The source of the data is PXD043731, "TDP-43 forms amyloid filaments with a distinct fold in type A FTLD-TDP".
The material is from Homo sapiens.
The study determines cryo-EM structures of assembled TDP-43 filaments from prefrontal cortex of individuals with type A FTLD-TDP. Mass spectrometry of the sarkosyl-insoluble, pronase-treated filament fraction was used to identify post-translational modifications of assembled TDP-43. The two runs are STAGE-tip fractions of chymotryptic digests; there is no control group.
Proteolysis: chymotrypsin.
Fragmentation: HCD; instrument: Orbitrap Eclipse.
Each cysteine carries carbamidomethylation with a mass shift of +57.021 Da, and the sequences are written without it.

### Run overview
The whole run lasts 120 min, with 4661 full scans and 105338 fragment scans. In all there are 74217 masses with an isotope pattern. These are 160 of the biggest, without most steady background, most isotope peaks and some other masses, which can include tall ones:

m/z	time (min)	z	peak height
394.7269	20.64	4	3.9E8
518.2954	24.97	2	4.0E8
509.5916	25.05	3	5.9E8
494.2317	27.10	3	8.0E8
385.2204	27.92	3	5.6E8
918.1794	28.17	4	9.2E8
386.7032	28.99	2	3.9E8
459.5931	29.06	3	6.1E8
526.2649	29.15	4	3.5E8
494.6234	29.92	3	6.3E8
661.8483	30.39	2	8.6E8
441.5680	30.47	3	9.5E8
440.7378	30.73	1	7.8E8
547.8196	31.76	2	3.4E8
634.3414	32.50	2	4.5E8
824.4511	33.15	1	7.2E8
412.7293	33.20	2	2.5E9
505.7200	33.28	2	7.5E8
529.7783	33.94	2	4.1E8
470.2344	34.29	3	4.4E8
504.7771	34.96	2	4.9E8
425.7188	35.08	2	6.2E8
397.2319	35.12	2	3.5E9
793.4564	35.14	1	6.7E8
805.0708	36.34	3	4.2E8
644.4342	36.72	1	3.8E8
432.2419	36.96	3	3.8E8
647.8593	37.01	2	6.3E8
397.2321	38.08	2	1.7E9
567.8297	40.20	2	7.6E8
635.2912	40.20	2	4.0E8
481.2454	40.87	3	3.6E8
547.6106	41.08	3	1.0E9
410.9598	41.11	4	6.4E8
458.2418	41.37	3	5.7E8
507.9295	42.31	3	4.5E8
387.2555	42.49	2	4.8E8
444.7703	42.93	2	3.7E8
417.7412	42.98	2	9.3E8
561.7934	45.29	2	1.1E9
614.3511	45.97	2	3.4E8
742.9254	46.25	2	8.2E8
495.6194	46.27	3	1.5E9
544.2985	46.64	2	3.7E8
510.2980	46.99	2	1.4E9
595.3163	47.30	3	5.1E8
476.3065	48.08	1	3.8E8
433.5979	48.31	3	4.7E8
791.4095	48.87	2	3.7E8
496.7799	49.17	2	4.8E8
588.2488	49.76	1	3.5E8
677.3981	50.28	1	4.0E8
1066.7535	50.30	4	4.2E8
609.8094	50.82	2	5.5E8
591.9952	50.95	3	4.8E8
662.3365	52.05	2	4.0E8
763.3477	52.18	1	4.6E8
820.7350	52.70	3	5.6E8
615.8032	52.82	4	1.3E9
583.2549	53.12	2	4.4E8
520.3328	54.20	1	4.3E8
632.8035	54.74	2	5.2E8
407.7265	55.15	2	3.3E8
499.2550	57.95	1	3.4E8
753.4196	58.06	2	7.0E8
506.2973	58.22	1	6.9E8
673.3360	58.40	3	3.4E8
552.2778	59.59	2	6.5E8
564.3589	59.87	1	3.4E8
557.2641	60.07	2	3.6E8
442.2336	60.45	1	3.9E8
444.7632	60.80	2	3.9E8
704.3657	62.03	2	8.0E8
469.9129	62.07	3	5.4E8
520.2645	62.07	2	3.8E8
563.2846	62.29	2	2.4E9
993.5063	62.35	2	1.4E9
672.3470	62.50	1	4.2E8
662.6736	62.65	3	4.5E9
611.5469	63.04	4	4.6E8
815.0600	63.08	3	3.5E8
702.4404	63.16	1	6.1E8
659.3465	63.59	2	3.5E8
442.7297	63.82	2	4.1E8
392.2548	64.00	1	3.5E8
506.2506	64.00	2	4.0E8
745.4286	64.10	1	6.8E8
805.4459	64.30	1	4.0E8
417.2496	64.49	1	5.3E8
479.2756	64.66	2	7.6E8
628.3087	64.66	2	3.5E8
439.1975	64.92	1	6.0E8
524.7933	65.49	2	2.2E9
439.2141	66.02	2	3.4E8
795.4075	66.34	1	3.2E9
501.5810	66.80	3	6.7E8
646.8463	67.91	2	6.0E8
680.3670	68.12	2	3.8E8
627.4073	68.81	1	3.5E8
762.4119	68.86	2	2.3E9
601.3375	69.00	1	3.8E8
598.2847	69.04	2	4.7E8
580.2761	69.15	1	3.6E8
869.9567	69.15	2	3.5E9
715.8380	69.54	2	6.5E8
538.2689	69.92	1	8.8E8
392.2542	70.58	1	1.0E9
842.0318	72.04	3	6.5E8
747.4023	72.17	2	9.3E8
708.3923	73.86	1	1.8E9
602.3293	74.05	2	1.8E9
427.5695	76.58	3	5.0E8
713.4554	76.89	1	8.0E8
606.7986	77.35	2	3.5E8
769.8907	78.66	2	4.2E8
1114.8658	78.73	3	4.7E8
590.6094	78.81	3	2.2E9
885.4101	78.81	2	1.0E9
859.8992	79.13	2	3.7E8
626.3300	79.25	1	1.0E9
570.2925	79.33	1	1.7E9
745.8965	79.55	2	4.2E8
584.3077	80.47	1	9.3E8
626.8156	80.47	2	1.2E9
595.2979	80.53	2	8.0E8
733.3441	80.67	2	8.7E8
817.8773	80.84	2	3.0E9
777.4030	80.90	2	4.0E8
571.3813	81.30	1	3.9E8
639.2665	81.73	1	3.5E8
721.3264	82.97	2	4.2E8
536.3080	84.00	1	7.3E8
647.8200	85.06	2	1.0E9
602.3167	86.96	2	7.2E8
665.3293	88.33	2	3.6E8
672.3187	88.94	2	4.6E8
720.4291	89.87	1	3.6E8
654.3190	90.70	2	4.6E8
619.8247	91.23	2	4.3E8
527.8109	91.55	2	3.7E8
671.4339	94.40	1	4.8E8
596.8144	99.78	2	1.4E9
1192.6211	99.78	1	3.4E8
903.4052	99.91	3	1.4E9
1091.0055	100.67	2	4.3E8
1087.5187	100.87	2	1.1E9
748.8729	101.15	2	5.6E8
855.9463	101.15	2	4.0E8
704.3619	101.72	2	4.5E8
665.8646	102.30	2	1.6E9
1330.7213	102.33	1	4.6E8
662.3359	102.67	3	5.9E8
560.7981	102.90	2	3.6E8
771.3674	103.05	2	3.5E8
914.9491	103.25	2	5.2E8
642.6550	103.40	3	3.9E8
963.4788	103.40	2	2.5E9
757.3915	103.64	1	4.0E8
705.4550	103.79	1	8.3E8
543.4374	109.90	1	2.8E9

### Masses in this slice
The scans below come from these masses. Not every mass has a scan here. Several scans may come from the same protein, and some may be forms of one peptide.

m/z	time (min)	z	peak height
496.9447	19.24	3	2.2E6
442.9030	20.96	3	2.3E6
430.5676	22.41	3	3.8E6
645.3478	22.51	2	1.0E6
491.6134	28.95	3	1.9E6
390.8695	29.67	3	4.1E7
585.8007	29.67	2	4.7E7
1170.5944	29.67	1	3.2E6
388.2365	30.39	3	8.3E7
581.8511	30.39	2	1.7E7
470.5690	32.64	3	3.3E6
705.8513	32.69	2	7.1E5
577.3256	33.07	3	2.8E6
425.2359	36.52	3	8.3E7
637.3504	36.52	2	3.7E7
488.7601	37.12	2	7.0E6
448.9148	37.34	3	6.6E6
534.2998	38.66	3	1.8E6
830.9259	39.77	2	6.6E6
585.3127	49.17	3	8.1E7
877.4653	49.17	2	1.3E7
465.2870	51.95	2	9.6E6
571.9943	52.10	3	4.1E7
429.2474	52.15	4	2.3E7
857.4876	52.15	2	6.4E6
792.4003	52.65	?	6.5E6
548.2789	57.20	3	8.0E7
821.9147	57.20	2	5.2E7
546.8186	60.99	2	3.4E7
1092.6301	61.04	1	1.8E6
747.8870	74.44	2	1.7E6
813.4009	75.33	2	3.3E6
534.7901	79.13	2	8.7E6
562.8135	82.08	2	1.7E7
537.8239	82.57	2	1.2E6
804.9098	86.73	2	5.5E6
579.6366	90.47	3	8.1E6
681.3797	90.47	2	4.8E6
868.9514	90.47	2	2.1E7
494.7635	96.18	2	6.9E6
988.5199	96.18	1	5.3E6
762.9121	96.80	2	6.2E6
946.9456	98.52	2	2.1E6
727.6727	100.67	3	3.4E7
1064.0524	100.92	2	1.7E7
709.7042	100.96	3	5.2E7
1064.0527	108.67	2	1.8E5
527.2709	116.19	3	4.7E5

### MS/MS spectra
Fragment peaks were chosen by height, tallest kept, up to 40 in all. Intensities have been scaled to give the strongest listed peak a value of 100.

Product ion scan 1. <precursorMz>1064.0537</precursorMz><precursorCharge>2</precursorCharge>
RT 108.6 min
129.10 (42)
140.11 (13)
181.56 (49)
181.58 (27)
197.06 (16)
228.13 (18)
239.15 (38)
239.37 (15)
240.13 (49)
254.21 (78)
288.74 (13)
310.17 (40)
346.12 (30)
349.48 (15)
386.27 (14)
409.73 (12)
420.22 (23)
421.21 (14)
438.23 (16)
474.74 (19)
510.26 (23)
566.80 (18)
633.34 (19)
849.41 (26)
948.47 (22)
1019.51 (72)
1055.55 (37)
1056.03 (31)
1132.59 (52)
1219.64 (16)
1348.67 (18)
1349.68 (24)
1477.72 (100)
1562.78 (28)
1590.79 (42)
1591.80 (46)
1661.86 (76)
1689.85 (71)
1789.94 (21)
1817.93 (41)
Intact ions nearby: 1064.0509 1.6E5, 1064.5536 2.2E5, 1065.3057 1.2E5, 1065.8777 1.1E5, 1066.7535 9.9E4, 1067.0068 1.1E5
Putative peptide: RAYLESEVAISEELVQKY
Reliability: 0.99
Next best: none found
Labelled peaks:
310.17  y2
438.23  y3
633.34  b5
849.41  b7
948.47  b8
1019.51  b9
510.26  b9^2
1132.59  b10
566.80  b10^2
1219.64  b11
1348.67  b12
1477.72  b13
1590.79  b14
1689.85  b15
1817.93  b16
420.22  y3-H2O
421.21  y3-NH3
1661.86  a15
1789.94  a16
1055.55  precursor-NH3^2
228.13  internal VQ
346.12  internal ESE
1349.68  b12 M+1
1591.80  b14 M+1

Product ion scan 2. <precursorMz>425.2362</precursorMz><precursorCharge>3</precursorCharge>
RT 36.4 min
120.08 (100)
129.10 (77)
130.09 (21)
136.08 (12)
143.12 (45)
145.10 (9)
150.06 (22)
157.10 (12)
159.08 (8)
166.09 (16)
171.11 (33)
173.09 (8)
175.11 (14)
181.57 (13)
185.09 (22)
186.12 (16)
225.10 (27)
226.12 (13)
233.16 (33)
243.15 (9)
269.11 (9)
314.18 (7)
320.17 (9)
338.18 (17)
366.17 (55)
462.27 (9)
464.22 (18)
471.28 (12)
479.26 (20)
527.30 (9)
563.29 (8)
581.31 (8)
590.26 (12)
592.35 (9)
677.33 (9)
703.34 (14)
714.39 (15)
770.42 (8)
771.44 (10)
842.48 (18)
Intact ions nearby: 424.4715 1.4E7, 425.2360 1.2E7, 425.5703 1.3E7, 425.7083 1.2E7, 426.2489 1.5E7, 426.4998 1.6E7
Putative peptide: LGLANKNVKDAM
Reliability: 0.99
Next best: none found
Labelled peaks:
150.06  y1
464.22  y4
563.29  y5
677.33  y6
171.11  b2
143.12  a2

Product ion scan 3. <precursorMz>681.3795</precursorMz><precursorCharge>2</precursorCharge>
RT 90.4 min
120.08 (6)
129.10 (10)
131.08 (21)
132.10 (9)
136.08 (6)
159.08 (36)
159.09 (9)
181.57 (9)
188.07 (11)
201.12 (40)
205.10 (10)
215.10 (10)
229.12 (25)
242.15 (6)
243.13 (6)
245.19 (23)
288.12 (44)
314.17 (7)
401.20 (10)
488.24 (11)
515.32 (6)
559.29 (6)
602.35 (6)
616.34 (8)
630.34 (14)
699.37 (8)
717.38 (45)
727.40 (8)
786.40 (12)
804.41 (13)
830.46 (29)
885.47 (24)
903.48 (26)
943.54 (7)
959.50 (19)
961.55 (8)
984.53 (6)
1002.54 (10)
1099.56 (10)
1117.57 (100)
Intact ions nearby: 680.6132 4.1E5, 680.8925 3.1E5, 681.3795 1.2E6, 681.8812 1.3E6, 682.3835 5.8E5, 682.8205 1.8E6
Putative peptide: SAELSKTSVVDLL
Reliability: 0.99
Next best: none found
Labelled peaks:
132.10  y1
245.19  y2
961.55  y9
602.35  y11^2
159.08  b2
288.12  b3
401.20  b4
488.24  b5
616.34  b6
717.38  b7
804.41  b8
903.48  b9
1002.54  b10
1117.57  b11
559.29  b11^2
943.54  y9-H2O
699.37  b7-H2O
786.40  b8-H2O
885.47  b9-H2O
984.53  b10-H2O
1099.56  b11-H2O
131.08  a2
201.12  internal LS
215.10  internal VD
229.12  internal DL
243.13  internal EL
314.17  internal AEL

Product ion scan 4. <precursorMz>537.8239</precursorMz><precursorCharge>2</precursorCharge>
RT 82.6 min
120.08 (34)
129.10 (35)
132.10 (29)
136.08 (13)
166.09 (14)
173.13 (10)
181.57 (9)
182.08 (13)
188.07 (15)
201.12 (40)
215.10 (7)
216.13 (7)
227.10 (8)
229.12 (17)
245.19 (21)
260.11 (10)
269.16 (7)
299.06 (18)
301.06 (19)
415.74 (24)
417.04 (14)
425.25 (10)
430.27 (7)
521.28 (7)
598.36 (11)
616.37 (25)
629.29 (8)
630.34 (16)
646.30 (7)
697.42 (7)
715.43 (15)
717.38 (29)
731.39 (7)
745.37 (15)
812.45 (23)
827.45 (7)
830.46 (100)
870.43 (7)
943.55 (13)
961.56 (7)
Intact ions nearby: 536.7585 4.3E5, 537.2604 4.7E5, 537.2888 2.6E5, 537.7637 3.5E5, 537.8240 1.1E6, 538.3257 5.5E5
Relative to scan 3, the neutral mass is about 287.11 Da lighter. Shared peaks include that scan's y1, y2 and y9. Shifted by that mass: that scan's b5 to 201.12 (b2 here), b7 to 430.27 (b4 here), b9 to 616.37 (b6 here), b10 to 715.43 (b7 here), b11 to 830.46 (b8 here).
Putative peptide: LSKTSVVDLL
Reliability: 0.99
Next best: none found
Labelled peaks:
132.10  y1
245.19  y2
961.56  y9
201.12  b2
430.27  b4
616.37  b6
715.43  b7
830.46  b8
415.74  b8^2
943.55  b9
598.36  b6-H2O
697.42  b7-H2O
812.45  b8-H2O
173.13  a2
215.10  internal VD
216.13  internal SK
229.12  internal DL

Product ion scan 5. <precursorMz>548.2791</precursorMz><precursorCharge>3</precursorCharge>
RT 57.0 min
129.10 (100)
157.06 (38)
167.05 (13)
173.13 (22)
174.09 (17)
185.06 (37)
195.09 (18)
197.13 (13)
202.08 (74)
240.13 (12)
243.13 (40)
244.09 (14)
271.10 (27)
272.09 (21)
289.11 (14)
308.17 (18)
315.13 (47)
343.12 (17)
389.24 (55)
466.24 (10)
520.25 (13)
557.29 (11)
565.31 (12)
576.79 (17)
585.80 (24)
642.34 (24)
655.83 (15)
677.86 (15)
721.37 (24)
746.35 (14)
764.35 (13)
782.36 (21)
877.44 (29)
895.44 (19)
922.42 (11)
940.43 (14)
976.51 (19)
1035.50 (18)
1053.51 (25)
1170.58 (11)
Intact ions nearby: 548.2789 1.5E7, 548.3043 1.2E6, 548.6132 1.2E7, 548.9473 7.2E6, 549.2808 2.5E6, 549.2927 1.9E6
Putative peptide: SNSALGHVNCTIKEL
Reliability: 0.99
Next best: none found
Labelled peaks:
389.24  y3
877.44  y7
976.51  y8
557.29  y9^2
585.80  y10^2
642.34  y11^2
677.86  y12^2
721.37  y13^2
202.08  b2
289.11  b3
243.13  y2-H2O
576.79  y10-H2O^2
185.06  b2-NH3
271.10  b3-H2O
272.09  b3-NH3
343.12  b4-NH3
174.09  a2
195.09  internal GH
308.17  internal LGH

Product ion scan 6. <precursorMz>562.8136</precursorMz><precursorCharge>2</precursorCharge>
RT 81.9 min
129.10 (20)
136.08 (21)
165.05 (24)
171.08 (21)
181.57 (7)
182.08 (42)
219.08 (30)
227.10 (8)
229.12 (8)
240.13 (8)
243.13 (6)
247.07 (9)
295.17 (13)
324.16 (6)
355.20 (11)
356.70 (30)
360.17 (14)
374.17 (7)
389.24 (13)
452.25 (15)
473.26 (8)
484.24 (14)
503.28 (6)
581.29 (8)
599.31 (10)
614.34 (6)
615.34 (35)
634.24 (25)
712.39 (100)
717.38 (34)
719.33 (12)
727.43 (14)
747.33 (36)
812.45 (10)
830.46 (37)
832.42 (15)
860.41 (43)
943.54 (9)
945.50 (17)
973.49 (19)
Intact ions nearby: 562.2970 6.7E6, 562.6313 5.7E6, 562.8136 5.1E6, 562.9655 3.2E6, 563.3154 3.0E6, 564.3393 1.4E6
Putative peptide: SKTSVVDLLY
Reliability: 0.90
Next best: none found
Labelled peaks:
182.08  y1
295.17  y2
503.28  b5
717.38  b7
830.46  b8
943.54  b9
812.45  b8-H2O
136.08  immonium Y
Probably co-isolated: DMACRIILPPEKEL (3+), giving b2 247.07, y3 389.24, y5 615.34, b5 634.24, y6 712.39, b6 747.33, b7 860.41, b8 973.49

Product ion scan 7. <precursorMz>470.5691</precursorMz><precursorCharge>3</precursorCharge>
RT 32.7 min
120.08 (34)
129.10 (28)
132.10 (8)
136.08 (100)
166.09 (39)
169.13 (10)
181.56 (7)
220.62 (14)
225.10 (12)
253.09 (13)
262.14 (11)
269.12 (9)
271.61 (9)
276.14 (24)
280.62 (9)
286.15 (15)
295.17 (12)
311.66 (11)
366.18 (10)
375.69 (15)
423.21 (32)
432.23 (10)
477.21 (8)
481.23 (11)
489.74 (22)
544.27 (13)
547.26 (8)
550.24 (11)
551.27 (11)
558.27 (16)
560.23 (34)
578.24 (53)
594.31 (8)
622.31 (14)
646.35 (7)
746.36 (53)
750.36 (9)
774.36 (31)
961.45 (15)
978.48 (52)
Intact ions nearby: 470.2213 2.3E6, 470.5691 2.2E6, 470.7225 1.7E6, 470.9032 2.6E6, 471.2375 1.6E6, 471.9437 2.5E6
Putative peptide: ERHQAQIDHYL
Reliability: 0.99
Next best: none found
Labelled peaks:
132.10  y1
295.17  y2
432.23  y3
547.26  y4
286.15  b2
423.21  b3
551.27  b4
276.14  b4^2
622.31  b5
311.66  b5^2
750.36  b6
375.69  b6^2
978.48  b8
489.74  b8^2
558.27  b9^2
269.12  b2-NH3
961.45  b8-NH3
481.23  b8-NH3^2
594.31  a5
225.10  internal DH-CO
253.09  internal DH
366.18  internal IDH
136.08  immonium Y

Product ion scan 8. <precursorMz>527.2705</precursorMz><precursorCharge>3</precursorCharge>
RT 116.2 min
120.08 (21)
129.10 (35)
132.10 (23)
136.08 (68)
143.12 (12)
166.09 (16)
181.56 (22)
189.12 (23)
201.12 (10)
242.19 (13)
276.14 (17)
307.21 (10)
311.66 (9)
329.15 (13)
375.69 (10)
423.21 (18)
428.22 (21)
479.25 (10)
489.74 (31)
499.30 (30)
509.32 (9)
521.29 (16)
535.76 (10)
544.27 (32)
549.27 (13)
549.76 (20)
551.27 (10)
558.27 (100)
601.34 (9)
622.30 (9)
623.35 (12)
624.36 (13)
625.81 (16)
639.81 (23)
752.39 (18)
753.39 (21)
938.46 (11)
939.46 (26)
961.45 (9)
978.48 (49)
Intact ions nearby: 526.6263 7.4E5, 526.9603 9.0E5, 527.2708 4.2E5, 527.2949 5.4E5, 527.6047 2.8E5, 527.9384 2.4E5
Against scan 7, this peptide measures about 170.10 Da heavier. Recurring here: scan 7's b4^2, b5, b5^2, b6^2, b8, b8^2, b9^2 and y1.
Putative peptide: ERHQAQIDHYLGL
Reliability: 0.99
Next best: none found
Labelled peaks:
132.10  y1
189.12  y2
423.21  b3
551.27  b4
276.14  b4^2
622.30  b5
311.66  b5^2
375.69  b6^2
978.48  b8
489.74  b8^2
558.27  b9^2
639.81  b10^2
961.45  b8-NH3
549.27  b9-H2O^2
549.76  b9-NH3^2
136.08  immonium Y

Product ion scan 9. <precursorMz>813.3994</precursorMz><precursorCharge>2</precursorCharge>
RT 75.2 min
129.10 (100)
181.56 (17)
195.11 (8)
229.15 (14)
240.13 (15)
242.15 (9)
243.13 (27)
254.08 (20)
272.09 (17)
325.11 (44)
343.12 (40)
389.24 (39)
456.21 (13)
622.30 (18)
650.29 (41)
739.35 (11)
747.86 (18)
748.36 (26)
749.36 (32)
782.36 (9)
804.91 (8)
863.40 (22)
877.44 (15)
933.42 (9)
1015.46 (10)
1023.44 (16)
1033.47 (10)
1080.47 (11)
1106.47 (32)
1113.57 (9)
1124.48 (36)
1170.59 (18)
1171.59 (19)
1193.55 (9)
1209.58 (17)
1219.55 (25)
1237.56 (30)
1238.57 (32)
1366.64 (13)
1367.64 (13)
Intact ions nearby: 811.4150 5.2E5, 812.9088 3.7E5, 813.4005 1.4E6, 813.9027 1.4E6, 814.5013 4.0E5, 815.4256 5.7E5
Compared with scan 5, the neutral mass is about 17.03 Da lighter. The peaks in common include scan 5's y3 and y7. Moved by the same mass: that scan's b3 to 272.09.
Putative peptide: SN(-nh3)SALGHVNCTIKEL
Reliability: 0.70
Next best: none found
Labelled peaks:
389.24  y3
877.44  y7
1113.57  y9
1170.59  y10
272.09  b3
343.12  b4
456.21  b5
650.29  b7
749.36  b8
863.40  b9
1023.44  b10
1124.48  b11
1237.56  b12
747.86  b14^2
243.13  y2-H2O
254.08  b3-H2O
325.11  b4-H2O
1106.47  b11-H2O
1219.55  b12-H2O
622.30  a7
1209.58  a12
242.15  internal ALG
748.36  b14^2 M+1
1171.59  y10 M+1
1238.57  b12 M+1

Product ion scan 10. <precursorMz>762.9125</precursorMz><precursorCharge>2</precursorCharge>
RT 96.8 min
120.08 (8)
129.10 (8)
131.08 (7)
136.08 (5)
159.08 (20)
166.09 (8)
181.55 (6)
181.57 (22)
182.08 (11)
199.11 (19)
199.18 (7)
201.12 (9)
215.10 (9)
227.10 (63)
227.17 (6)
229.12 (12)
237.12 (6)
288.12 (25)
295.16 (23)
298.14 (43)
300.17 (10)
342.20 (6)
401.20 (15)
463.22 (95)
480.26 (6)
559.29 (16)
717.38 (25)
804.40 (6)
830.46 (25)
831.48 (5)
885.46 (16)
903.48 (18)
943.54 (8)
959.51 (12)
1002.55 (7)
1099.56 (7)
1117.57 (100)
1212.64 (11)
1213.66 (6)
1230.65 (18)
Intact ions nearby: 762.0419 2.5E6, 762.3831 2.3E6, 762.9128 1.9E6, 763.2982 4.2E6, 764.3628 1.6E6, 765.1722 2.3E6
Against scan 3, this peptide measures about 163.07 Da heavier. The peaks in common include scan 3's b3, b4, b7, b8, b9, b10, b11 and b11^2. Shifted by that mass: that scan's y1 to 295.16 (y2 here).
Putative peptide: SAELSKTSVVDLLY
Reliability: 0.99
Next best: none found
Labelled peaks:
182.08  y1
295.16  y2
159.08  b2
288.12  b3
401.20  b4
717.38  b7
804.40  b8
903.48  b9
1002.55  b10
1117.57  b11
559.29  b11^2
1230.65  b12
885.46  b9-H2O
1099.56  b11-H2O
1212.64  b12-H2O
131.08  a2
199.18  internal LL-CO
201.12  internal LS
215.10  internal VD
227.17  internal LL
229.12  internal DL
342.20  internal DLL
136.08  immonium Y

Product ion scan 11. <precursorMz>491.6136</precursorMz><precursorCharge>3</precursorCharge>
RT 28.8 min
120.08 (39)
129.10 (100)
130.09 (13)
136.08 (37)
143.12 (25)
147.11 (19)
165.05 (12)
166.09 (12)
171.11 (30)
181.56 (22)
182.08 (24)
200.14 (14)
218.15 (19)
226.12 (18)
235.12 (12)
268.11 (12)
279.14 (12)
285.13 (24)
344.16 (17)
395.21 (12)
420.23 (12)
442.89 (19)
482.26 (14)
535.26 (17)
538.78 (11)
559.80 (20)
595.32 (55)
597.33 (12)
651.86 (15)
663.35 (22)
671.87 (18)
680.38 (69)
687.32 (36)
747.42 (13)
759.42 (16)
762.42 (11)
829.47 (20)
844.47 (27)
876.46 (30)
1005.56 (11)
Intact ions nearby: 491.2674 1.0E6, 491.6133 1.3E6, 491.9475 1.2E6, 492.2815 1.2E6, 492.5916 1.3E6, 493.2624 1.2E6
Against scan 2, the neutral mass is about 199.13 Da heavier. Shared peaks include scan 2's b2. Shifted by that mass: that scan's y4 to 663.35 (y6 here), y5 to 762.42 (y7 here), y6 to 876.46 (y8 here).
Putative peptide: LGLANKNVKDAMAK
Reliability: 0.99
Next best: none found
Labelled peaks:
147.11  y1
218.15  y2
420.23  y4
535.26  y5
663.35  y6
762.42  y7
876.46  y8
559.80  y10^2
595.32  y11^2
651.86  y12^2
680.38  y13^2
171.11  b2
129.10  y1-H2O
130.09  y1-NH3
200.14  y2-H2O
143.12  a2

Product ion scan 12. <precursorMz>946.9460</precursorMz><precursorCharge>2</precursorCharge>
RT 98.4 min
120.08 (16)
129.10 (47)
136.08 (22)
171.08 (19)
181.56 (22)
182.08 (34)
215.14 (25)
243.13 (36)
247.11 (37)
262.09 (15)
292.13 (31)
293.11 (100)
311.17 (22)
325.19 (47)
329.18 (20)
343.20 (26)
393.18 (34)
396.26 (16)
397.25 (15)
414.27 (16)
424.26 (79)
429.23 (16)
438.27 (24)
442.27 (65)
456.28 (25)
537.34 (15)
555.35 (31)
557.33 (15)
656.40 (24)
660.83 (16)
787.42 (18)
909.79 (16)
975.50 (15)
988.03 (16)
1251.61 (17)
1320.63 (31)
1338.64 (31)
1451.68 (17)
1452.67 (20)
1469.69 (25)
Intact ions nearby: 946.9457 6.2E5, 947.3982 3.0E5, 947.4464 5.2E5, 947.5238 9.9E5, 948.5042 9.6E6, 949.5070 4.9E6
Putative peptide: VKESLTETSFESMIEY
Reliability: 0.90
Next best: none found
Labelled peaks:
182.08  y1
557.33  b5
787.42  b7
975.50  b9
1251.61  b11
1338.64  b12
1469.69  b13
293.11  y2-H2O
1320.63  b12-H2O
1451.68  b13-H2O
120.08  immonium F
136.08  immonium Y
1452.67  b13-H2O M+1

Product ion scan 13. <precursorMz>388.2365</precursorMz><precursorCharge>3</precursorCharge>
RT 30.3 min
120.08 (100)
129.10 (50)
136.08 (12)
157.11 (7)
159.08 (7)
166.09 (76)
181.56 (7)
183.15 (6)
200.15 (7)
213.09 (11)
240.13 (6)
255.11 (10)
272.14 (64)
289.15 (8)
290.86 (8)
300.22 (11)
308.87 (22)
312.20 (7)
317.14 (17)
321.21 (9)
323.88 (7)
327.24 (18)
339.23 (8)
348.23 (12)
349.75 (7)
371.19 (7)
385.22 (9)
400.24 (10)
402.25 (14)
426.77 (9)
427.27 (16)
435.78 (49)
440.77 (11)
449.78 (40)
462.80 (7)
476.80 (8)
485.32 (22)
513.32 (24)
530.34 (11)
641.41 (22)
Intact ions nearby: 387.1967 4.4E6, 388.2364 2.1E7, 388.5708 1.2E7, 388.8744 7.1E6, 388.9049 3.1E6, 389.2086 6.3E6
Putative peptide: RDIKKTGVVF
Reliability: 0.99
Next best: none found
Labelled peaks:
166.09  y1
272.14  b2
385.22  b3
513.32  b4
641.41  b5
321.21  b5^2
400.24  b7^2
449.78  b8^2
255.11  b2-NH3
312.20  b5-H2O^2
440.77  b8-H2O^2
159.08  internal TG
120.08  immonium F

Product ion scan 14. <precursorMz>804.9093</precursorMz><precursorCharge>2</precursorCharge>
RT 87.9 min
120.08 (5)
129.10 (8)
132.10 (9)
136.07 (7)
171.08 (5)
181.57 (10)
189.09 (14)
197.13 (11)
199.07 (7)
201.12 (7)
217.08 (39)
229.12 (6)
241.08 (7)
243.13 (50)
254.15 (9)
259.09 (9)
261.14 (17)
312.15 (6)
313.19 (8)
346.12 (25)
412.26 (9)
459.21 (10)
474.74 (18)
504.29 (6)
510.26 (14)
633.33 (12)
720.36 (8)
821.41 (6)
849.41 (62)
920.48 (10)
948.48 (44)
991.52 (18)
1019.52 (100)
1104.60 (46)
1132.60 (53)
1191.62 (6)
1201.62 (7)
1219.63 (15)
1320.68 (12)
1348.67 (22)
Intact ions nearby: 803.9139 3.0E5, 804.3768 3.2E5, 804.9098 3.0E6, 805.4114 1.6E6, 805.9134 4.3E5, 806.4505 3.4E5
Relative to scan 1, the neutral mass is about 518.29 Da lighter. Shared peaks include scan 1's b5, b7, b8, b9, b9^2, b10, b11 and b12.
Putative peptide: RAYLESEVAISEEL
Reliability: 0.99
Next best: none found
Labelled peaks:
132.10  y1
261.14  y2
504.29  b4
633.33  b5
720.36  b6
849.41  b7
948.48  b8
474.74  b8^2
1019.52  b9
510.26  b9^2
1132.60  b10
1219.63  b11
1348.67  b12
243.13  y2-H2O
459.21  y4-H2O
1201.62  b11-H2O
821.41  a7
920.48  a8
991.52  a9
1104.60  a10
1320.68  a12
189.09  internal ES-CO
199.07  internal ES-H2O
201.12  internal IS
217.08  internal ES
229.12  internal EV
241.08  internal EE-H2O
259.09  internal EE
346.12  internal ESE
136.07  immonium Y

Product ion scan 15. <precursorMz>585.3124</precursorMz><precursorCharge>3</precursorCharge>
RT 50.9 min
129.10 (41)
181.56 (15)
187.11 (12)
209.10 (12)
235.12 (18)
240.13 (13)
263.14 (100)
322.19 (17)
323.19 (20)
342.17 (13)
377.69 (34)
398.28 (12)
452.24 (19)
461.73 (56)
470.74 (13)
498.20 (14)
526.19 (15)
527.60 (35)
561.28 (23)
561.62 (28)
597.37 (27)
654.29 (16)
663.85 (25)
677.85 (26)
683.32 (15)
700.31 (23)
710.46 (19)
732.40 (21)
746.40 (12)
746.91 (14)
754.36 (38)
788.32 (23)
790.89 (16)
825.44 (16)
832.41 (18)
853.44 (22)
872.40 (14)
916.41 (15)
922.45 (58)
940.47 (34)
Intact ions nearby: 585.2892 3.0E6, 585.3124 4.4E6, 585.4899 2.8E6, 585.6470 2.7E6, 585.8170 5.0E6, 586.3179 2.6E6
Putative peptide: KGVIQAIQKSDEGHPF
Reliability: 0.90
Next best: none found
Labelled peaks:
263.14  y2
788.32  y7
916.41  y8
398.28  b4
597.37  b6
710.46  b7
746.40  b14^2
746.91  b14^2 M+1

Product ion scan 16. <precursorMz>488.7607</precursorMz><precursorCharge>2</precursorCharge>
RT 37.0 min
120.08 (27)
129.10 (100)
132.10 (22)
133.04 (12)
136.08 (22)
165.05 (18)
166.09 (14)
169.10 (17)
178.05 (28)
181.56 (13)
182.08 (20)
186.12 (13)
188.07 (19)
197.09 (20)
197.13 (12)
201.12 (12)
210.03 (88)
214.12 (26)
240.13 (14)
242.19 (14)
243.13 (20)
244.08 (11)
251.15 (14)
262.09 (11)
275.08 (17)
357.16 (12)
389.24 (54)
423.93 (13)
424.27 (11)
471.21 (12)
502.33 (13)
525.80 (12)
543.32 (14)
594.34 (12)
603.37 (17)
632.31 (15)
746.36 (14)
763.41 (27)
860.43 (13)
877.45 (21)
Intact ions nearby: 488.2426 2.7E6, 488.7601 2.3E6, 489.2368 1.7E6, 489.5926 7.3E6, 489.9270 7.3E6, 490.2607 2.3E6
Putative peptide: VNCTIKEL
Reliability: 0.99
Next best: none found
Labelled peaks:
132.10  y1
389.24  y3
502.33  y4
603.37  y5
763.41  y6
877.45  y7
214.12  b2
243.13  y2-H2O
860.43  y7-NH3
197.09  b2-NH3
186.12  a2
133.04  immonium C(cam)

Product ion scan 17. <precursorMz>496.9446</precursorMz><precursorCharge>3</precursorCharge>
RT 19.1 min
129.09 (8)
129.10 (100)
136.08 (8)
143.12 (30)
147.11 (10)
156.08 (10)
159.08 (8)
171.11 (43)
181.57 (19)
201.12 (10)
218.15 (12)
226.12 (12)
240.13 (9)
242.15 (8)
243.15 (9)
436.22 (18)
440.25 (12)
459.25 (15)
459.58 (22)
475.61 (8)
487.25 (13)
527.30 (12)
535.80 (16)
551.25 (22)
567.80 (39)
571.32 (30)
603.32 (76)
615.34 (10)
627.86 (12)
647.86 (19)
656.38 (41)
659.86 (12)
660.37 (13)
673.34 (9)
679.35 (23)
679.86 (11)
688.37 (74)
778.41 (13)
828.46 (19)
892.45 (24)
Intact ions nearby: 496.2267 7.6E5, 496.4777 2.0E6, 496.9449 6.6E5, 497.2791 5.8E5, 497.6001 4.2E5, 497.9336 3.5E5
Compared with scan 11, this peptide measures about 15.99 Da heavier. Recurring here: that scan's b2, y1 and y2. Shifted by that mass: that scan's y4 to 436.22, y5 to 551.25, y6 to 679.35, y7 to 778.41, y8 to 892.45.
Putative peptide: LGLANKNVKDAM(ox)AK
Reliability: 0.99
Next best: none found
Labelled peaks:
147.11  y1
218.15  y2
436.22  y4
551.25  y5
679.35  y6
778.41  y7
892.45  y8
567.80  y10^2
603.32  y11^2
659.86  y12^2
440.25  y12^3
688.37  y13^2
459.25  y13^3
171.11  b2
129.10  y1-H2O
201.12  y2-NH3
487.25  y5-CH4SO
828.46  y8-CH4SO
535.80  y10-CH4SO^2
571.32  y11-CH4SO^2
627.86  y12-CH4SO^2
656.38  y13-CH4SO^2
679.86  y13-NH3^2
143.12  a2
475.61  precursor-CH4SO^3
242.15  internal GLA
243.15  internal NK
459.58  y13^3 M+1
660.37  y12^2 M+1

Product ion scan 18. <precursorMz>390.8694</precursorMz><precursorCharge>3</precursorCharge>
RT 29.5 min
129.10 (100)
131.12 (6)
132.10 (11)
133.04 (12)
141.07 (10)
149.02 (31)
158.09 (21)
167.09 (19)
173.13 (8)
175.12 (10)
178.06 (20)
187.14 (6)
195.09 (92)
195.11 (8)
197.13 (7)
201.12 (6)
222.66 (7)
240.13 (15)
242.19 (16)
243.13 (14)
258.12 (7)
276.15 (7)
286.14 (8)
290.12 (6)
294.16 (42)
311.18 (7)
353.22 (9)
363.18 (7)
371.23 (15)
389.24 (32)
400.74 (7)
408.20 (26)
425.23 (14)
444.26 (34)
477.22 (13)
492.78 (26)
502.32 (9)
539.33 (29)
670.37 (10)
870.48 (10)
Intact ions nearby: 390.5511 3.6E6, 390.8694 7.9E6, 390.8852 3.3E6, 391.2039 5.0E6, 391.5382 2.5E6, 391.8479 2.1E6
Compared with scan 16, the neutral mass is about 194.08 Da heavier. Shared peaks include scan 16's y1, y3 and y4. Shifted by that mass: scan 16's b2 to 408.20 (b4 here).
Putative peptide: GHVNCTIKEL
Reliability: 0.99
Next best: none found
Labelled peaks:
132.10  y1
389.24  y3
502.32  y4
195.09  b2
294.16  b3
408.20  b4
243.13  y2-H2O
371.23  y3-H2O
167.09  a2
133.04  immonium C(cam)

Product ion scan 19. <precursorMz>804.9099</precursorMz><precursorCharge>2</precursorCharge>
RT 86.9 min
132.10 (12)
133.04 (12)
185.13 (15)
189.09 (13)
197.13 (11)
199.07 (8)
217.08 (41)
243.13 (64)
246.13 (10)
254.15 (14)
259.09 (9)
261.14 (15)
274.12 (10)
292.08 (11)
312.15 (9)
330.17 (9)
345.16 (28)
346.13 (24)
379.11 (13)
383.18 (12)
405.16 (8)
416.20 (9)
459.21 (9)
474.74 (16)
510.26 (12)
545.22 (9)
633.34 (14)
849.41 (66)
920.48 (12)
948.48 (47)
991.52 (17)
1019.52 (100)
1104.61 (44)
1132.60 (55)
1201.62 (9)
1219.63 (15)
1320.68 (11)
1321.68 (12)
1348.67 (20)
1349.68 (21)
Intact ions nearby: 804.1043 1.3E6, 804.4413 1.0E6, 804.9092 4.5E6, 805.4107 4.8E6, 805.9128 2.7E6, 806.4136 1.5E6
Same precursor as scan 14. Recurring here: scan 14's b8^2, b9, b9^2, b10, b11, b12, y1 and y2.
Putative peptide: RAYLESEVAISEEL
Reliability: 0.99
Next best: none found
Labelled peaks:
132.10  y1
261.14  y2
633.34  b5
849.41  b7
948.48  b8
474.74  b8^2
1019.52  b9
510.26  b9^2
1132.60  b10
1219.63  b11
1348.67  b12
243.13  y2-H2O
459.21  y4-H2O
416.20  b7-H2O^2
1201.62  b11-H2O
920.48  a8
991.52  a9
1104.61  a10
1320.68  a12
185.13  internal AI
189.09  internal ES-CO
199.07  internal ES-H2O
217.08  internal ES
259.09  internal EE
312.15  internal LES-H2O
330.17  internal LES
346.13  internal ESE
1321.68  a12 M+1
1349.68  b12 M+1

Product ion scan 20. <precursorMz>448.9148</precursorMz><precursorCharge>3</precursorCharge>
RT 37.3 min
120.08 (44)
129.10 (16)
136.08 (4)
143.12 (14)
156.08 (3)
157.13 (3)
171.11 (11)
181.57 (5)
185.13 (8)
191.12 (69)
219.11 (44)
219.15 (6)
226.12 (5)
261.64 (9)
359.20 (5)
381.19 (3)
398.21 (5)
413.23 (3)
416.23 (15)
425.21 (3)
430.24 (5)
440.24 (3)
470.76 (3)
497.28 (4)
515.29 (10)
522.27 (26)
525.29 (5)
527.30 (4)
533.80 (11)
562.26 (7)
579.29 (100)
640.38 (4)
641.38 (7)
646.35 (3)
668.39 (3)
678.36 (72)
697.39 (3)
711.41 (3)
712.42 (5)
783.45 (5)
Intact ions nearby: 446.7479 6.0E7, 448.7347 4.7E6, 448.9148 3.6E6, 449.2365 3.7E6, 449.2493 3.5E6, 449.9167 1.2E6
Putative peptide: not identified

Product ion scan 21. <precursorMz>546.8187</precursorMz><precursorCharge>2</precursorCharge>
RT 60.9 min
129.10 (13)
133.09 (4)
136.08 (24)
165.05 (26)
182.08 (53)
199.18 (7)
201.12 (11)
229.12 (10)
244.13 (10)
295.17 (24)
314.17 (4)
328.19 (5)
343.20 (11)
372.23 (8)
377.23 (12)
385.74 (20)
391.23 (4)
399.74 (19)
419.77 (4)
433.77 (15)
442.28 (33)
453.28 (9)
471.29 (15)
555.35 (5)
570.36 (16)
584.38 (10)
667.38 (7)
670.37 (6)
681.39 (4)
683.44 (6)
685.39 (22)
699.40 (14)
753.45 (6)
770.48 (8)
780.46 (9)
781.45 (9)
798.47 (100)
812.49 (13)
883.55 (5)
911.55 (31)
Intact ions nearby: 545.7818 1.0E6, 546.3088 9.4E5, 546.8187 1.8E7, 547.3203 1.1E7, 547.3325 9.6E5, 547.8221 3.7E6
Putative peptide: KDKVVDLLY
Reliability: 0.99
Next best: none found
Labelled peaks:
182.08  y1
295.17  y2
244.13  b2
372.23  b3
471.29  b4
570.36  b5
685.39  b6
343.20  b6^2
798.47  b7
399.74  b7^2
911.55  b8
453.28  b4-H2O
667.38  b6-H2O
780.46  b7-H2O
781.45  b7-NH3
391.23  b7-NH3^2
770.48  a7
201.12  internal DL-CO
229.12  internal DL
314.17  internal VVD
328.19  internal VDL
136.08  immonium Y

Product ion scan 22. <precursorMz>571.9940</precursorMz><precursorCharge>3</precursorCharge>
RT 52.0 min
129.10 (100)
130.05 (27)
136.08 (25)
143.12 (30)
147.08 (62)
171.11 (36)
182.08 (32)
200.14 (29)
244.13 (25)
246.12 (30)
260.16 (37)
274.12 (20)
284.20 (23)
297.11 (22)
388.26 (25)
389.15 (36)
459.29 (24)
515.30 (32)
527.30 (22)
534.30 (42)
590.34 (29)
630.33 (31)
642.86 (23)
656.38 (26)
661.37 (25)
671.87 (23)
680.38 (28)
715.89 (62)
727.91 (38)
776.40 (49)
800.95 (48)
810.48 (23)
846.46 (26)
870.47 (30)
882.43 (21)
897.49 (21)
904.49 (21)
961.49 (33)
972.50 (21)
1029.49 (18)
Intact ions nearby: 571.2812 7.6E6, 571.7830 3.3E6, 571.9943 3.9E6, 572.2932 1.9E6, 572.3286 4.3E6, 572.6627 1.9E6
Against scan 11, the neutral mass is about 241.14 Da heavier. Recurring here: scan 11's b2. Moved by the same mass: that scan's y1 to 388.26 (y3 here), y2 to 459.29 (y4 here), y4 to 661.37 (y6 here), y5 to 776.40 (y7 here), y6 to 904.49 (y8 here).
Putative peptide: LGLANKNVKDAMAKIQ
Reliability: 0.99
Next best: none found
Labelled peaks:
147.08  y1
260.16  y2
388.26  y3
459.29  y4
590.34  y5
661.37  y6
776.40  y7
904.49  y8
680.38  y12^2
715.89  y13^2
800.95  y15^2
534.30  y15^3
171.11  b2
284.20  b3
810.48  b8
727.91  b14^2
130.05  y1-NH3
143.12  a2
200.14  internal AK
244.13  internal KD
389.15  internal DAMA

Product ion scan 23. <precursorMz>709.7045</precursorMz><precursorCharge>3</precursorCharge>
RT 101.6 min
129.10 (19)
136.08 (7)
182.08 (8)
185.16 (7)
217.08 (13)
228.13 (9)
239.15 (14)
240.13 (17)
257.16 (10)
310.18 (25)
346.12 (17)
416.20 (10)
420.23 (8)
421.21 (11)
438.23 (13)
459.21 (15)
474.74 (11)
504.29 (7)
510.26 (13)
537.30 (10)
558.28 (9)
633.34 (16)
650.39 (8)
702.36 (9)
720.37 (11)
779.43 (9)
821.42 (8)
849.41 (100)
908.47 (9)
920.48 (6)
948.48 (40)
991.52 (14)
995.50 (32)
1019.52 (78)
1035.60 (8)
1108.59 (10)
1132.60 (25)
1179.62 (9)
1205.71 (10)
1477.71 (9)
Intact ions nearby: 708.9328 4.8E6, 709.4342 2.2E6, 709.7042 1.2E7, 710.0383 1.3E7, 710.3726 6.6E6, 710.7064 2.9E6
Same neutral mass as scan 1, at another charge, but 7 min earlier. Shared peaks include scan 1's b7, b8, b9, b9^2, b10, b13, y2 and y3.
Putative peptide: RAYLESEVAISEELVQKY
Reliability: 0.99
Next best: none found
Labelled peaks:
182.08  y1
310.18  y2
438.23  y3
537.30  y4
650.39  y5
779.43  y6
908.47  y7
995.50  y8
1108.59  y9
1179.62  y10
504.29  b4
633.34  b5
720.37  b6
849.41  b7
948.48  b8
474.74  b8^2
1019.52  b9
510.26  b9^2
1132.60  b10
1477.71  b13
420.23  y3-H2O
421.21  y3-NH3
702.36  b6-H2O
416.20  b7-H2O^2
821.42  a7
920.48  a8
991.52  a9
217.08  internal ES
228.13  internal VQ
257.16  internal QK
346.12  internal ESE
459.21  internal LESE
136.08  immonium Y

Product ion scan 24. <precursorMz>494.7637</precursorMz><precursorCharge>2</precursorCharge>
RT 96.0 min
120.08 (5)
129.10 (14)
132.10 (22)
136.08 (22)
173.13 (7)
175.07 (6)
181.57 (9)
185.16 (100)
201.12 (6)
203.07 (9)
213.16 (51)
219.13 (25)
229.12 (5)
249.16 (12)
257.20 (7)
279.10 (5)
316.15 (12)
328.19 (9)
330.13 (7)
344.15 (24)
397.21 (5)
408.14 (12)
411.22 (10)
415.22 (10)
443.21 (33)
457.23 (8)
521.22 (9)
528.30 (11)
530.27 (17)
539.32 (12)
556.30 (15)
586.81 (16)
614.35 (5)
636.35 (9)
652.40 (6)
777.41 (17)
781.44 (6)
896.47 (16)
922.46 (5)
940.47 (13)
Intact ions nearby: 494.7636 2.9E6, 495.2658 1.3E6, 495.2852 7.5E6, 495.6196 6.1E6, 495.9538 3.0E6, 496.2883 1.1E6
Putative peptide: LVDDLVDSL
Reliability: 0.99
Next best: none found
Labelled peaks:
132.10  y1
219.13  y2
213.16  b2
328.19  b3
443.21  b4
556.30  b5
201.12  y2-H2O
316.15  y3-H2O
415.22  y4-H2O
528.30  y5-H2O
185.16  a2
175.07  internal DS-CO
203.07  internal DS
229.12  internal DL
330.13  internal VDD
344.15  internal DDL

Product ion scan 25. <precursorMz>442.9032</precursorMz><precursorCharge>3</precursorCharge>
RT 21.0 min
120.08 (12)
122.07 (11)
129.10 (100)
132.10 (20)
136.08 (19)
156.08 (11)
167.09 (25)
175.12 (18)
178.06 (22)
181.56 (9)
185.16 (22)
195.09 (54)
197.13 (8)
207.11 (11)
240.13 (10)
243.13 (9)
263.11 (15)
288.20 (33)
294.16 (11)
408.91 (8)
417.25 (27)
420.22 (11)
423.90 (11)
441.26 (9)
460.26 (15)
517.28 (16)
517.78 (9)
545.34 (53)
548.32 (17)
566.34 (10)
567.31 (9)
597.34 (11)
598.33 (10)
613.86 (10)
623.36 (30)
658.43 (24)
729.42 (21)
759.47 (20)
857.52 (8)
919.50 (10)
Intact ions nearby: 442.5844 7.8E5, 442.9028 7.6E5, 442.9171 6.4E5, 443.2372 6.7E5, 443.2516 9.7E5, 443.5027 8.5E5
Relative to scan 18, the neutral mass is about 156.10 Da heavier. The peaks in common include that scan's b2 and b3. Moved by the same mass: scan 18's y1 to 288.20 (y2 here), y3 to 545.34 (y4 here), y4 to 658.43 (y5 here).
Putative peptide: GHVNCTIKELR
Reliability: 0.99
Next best: none found
Labelled peaks:
175.12  y1
288.20  y2
417.25  y3
545.34  y4
658.43  y5
759.47  y6
919.50  y7
460.26  y7^2
517.28  y8^2
423.90  y10^3
195.09  b2
294.16  b3
167.09  a2
243.13  internal EL

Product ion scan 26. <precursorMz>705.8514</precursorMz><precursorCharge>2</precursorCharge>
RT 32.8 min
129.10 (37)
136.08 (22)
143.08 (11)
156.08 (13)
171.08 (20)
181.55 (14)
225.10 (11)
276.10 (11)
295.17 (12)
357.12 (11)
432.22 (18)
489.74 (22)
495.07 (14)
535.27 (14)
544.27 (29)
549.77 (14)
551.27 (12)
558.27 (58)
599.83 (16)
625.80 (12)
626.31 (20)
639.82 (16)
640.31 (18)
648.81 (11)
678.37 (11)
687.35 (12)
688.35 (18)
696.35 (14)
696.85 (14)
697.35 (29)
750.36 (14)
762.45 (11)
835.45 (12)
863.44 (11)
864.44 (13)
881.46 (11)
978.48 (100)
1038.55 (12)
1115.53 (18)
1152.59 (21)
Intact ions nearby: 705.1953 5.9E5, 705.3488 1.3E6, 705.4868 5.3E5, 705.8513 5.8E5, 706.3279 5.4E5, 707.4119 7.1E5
Putative peptide: ERHQAQIDHYL selected as M+1
Reliability: 0.99
Next best: none found
Labelled peaks:
295.17  y2
432.22  y3
551.27  b4
750.36  b6
863.44  b7
978.48  b8
489.74  b8^2
1115.53  b9
558.27  b9^2
549.77  b9-NH3^2
696.35  precursor-H2O^2
136.08  immonium Y
696.85  precursor-H2O^2 M+1
864.44  b7 M+1

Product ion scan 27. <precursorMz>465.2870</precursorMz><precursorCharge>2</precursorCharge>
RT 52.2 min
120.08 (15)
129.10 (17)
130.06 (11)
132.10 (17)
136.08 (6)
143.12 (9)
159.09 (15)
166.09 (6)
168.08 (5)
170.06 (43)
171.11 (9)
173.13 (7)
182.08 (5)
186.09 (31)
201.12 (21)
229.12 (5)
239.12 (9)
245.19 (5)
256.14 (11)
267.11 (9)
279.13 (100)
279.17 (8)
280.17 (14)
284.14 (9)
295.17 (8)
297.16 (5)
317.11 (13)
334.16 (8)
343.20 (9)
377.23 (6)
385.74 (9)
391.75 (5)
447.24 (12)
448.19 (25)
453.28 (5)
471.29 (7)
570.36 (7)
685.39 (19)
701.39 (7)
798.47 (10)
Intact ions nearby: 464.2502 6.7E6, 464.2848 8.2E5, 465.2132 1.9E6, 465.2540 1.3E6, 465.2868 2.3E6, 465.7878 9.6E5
Compared with scan 21, this peptide measures about 163.06 Da lighter. The peaks in common include that scan's b4, b5, b6, b6^2 and b7. Moved by the same mass: scan 21's y2 to 132.10 (y1 here).
Putative peptide: KDKVVDLL
Reliability: 0.90
Next best: none found
Labelled peaks:
132.10  y1
245.19  y2
471.29  b4
570.36  b5
685.39  b6
343.20  b6^2
798.47  b7
453.28  b4-H2O

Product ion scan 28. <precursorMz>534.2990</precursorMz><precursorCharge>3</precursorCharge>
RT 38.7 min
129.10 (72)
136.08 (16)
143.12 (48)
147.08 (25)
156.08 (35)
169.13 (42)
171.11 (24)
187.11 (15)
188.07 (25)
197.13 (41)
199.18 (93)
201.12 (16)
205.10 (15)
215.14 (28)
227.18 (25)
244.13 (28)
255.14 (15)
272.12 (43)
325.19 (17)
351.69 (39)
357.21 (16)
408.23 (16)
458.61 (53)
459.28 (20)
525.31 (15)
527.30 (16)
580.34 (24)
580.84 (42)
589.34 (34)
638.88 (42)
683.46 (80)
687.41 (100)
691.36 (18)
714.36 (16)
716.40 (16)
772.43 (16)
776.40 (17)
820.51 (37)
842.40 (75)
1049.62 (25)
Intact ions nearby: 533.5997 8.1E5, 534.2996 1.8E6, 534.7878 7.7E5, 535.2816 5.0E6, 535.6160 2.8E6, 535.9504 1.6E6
Putative peptide: GLANKNVKDAMAKIQ
Reliability: 0.45
Next best: none found
Labelled peaks:
147.08  y1
776.40  y7
772.43  y14^2
171.11  b2
143.12  a2

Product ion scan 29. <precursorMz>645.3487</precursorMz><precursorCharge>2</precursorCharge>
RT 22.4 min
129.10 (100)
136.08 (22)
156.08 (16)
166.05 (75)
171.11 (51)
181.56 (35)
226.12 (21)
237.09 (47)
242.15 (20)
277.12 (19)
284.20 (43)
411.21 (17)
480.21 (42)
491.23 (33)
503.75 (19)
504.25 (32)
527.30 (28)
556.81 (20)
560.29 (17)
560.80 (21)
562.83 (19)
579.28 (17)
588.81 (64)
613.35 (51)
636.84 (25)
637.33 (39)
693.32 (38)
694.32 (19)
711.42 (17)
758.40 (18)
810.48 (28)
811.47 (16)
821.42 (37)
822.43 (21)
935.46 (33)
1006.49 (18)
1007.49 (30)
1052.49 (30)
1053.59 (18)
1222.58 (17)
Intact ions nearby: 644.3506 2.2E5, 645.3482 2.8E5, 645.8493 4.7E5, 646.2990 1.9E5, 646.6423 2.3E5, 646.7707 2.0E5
Relative to scan 2, the neutral mass is about 16.00 Da heavier. Recurring here: scan 2's b2. Moved by the same mass: scan 2's y1 to 166.05, y4 to 480.21, y5 to 579.28, y6 to 693.32.
Putative peptide: LGLANKNVKDAM(ox)
Reliability: 0.99
Next best: none found
Labelled peaks:
166.05  y1
237.09  y2
480.21  y4
579.28  y5
693.32  y6
821.42  y7
411.21  y7^2
935.46  y8
1006.49  y9
503.75  y9^2
560.29  y10^2
588.81  y11^2
171.11  b2
284.20  b3
711.42  b7
810.48  b8
527.30  b10^2
556.81  y11-CH4SO^2
613.35  precursor-CH4SO^2
636.84  precursor-NH3^2
242.15  internal GLA
560.80  y10^2 M+1

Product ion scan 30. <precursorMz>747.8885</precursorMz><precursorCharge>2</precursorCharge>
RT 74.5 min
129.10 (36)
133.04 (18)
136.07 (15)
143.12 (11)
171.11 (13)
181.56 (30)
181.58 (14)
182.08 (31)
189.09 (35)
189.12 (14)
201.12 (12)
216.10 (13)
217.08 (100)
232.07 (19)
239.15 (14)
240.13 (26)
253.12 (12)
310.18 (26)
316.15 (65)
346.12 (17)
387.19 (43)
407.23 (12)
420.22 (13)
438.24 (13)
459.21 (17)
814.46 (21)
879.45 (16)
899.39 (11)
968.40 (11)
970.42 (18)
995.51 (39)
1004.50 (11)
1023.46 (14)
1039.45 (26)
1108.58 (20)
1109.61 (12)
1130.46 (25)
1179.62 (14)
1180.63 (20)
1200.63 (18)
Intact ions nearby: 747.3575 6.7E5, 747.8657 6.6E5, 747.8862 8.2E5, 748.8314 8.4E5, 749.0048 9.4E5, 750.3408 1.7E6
Against scan 23, this peptide measures about 632.33 Da lighter. Recurring here: that scan's y1, y2, y3, y8, y9 and y10. Shifted by that mass: scan 23's b7 to 217.08 (b2 here), b8 to 316.15 (b3 here), b9 to 387.19 (b4 here).
Putative peptide: SEVAISEELVQKY
Reliability: 0.99
Next best: none found
Labelled peaks:
182.08  y1
310.18  y2
438.24  y3
995.51  y8
1108.58  y9
1179.62  y10
217.08  b2
316.15  b3
387.19  b4
420.22  y3-H2O
189.09  a2
143.12  internal VA-CO
171.11  internal VA
201.12  internal IS
346.12  internal SEE
459.21  internal ISEE
136.07  immonium Y

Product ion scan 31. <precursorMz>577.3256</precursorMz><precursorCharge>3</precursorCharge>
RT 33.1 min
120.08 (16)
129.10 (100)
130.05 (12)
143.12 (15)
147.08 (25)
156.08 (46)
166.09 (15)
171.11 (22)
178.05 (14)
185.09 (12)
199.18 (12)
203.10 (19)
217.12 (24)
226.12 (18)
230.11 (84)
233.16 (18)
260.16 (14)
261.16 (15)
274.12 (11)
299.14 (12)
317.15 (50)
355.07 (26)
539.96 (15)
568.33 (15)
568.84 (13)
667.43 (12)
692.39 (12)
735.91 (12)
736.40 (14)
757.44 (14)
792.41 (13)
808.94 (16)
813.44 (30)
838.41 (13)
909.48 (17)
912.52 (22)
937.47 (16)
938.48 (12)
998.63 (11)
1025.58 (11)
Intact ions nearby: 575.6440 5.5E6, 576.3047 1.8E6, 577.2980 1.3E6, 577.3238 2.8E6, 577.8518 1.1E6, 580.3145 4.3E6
Against scan 22, the neutral mass is about 15.99 Da heavier. Recurring here: scan 22's b2, y1 and y2. Moved by the same mass, divided by the ion's charge: that scan's b14^2 to 735.91, y15^2 to 808.94.
Putative peptide: LGLANKNVKDAM(ox)AKIQ
Reliability: 0.90
Next best: none found
Labelled peaks:
147.08  y1
260.16  y2
808.94  y15^2
171.11  b2
735.91  b14^2
130.05  y1-NH3
143.12  a2

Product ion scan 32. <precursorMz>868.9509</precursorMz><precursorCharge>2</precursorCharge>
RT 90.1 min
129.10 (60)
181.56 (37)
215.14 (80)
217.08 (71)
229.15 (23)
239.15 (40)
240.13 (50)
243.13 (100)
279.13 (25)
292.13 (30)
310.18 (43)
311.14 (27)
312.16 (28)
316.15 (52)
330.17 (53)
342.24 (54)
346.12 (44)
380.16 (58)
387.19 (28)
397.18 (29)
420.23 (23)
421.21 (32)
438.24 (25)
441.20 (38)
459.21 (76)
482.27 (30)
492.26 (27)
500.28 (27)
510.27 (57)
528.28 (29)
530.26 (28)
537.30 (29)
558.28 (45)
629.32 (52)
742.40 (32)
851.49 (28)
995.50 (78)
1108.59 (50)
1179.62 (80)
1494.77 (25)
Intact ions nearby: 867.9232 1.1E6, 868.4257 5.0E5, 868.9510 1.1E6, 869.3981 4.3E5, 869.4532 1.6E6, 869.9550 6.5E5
Compared with scan 30, the neutral mass is about 242.12 Da heavier. The peaks in common include that scan's y2, y3, y8, y9 and y10. Moved by the same mass: scan 30's b2 to 459.21 (b4 here), b3 to 558.28 (b5 here), b4 to 629.32 (b6 here).
Putative peptide: LESEVAISEELVQKY
Reliability: 0.99
Next best: none found
Labelled peaks:
310.18  y2
438.24  y3
537.30  y4
995.50  y8
1108.59  y9
1179.62  y10
1494.77  y13
243.13  b2
330.17  b3
459.21  b4
558.28  b5
629.32  b6
742.40  b7
420.23  y3-H2O
421.21  y3-NH3
312.16  b3-H2O
441.20  b4-H2O
215.14  a2
217.08  internal ES
316.15  internal SEV
346.12  internal ESE
387.19  internal SEVA

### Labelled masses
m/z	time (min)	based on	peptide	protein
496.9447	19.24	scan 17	LGLANKNVKDAM(ox)AK	RTN4
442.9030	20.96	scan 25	GHVNCTIKELR	RTN4
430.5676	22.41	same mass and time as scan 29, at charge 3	LGLANKNVKDAM(ox)	RTN4
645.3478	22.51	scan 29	LGLANKNVKDAM(ox)	RTN4
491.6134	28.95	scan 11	LGLANKNVKDAMAK	RTN4
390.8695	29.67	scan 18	GHVNCTIKEL	RTN4
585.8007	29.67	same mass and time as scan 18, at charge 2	GHVNCTIKEL	RTN4
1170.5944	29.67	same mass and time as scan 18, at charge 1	GHVNCTIKEL	RTN4
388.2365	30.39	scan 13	RDIKKTGVVF	RTN4
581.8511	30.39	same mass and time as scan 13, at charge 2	RDIKKTGVVF	RTN4
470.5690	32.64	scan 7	ERHQAQIDHYL	RTN4
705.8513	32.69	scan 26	ERHQAQIDHYL selected as M+1	RTN4
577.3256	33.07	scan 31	LGLANKNVKDAM(ox)AKIQ	RTN4
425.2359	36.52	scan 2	LGLANKNVKDAM	RTN4
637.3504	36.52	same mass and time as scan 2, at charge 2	LGLANKNVKDAM	RTN4
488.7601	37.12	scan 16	VNCTIKEL	RTN4
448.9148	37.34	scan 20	unassigned	-
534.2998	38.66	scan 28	GLANKNVKDAMAKIQ (only a guess)	RTN4, if the peptide is right
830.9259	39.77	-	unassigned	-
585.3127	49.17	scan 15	KGVIQAIQKSDEGHPF	RTN4
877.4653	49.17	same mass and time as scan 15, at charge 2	KGVIQAIQKSDEGHPF	RTN4
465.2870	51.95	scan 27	KDKVVDLL	a variant or close relative of RTN4
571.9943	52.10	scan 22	LGLANKNVKDAMAKIQ	RTN4
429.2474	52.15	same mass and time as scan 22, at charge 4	LGLANKNVKDAMAKIQ	RTN4
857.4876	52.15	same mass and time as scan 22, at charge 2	LGLANKNVKDAMAKIQ	RTN4
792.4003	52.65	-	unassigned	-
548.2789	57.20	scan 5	SNSALGHVNCTIKEL	RTN4
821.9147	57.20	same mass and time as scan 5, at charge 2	SNSALGHVNCTIKEL	RTN4
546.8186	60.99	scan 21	KDKVVDLLY	a variant or close relative of RTN4
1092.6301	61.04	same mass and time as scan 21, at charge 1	KDKVVDLLY	a variant or close relative of RTN4
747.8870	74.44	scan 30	SEVAISEELVQKY	RTN4
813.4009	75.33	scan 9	SN(-nh3)SALGHVNCTIKEL (uncertain)	RTN4, if the peptide is right
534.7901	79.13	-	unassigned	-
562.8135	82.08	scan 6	SKTSVVDLLY	RTN4
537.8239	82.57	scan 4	LSKTSVVDLL	RTN4
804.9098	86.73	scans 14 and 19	RAYLESEVAISEEL	RTN4
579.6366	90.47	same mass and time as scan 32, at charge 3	LESEVAISEELVQKY	RTN4
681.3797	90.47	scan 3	SAELSKTSVVDLL	RTN4
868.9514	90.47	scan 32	LESEVAISEELVQKY	RTN4
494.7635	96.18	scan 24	LVDDLVDSL	RTN4
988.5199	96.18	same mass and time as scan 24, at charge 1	LVDDLVDSL	RTN4
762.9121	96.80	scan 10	SAELSKTSVVDLLY	RTN4
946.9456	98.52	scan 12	VKESLTETSFESMIEY	RTN4
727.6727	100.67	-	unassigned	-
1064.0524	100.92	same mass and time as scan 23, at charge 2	RAYLESEVAISEELVQKY	RTN4
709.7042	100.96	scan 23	RAYLESEVAISEELVQKY	RTN4
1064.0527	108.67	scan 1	RAYLESEVAISEELVQKY	RTN4
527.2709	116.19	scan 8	ERHQAQIDHYLGL	RTN4

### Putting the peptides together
- Scans 1, 2, 3, 4, 5, 6, 7, 8, 10, 11, 12, 13, 14, 15, 16, 17, 18, 19, 21, 22, 23, 24, 25, 26, 27, 29, 30, 31 and 32: 23 peptides of Reticulon-4 (RTN4, Q9NQC3) or of its close relatives. Scans 9 and 28 may belong here too.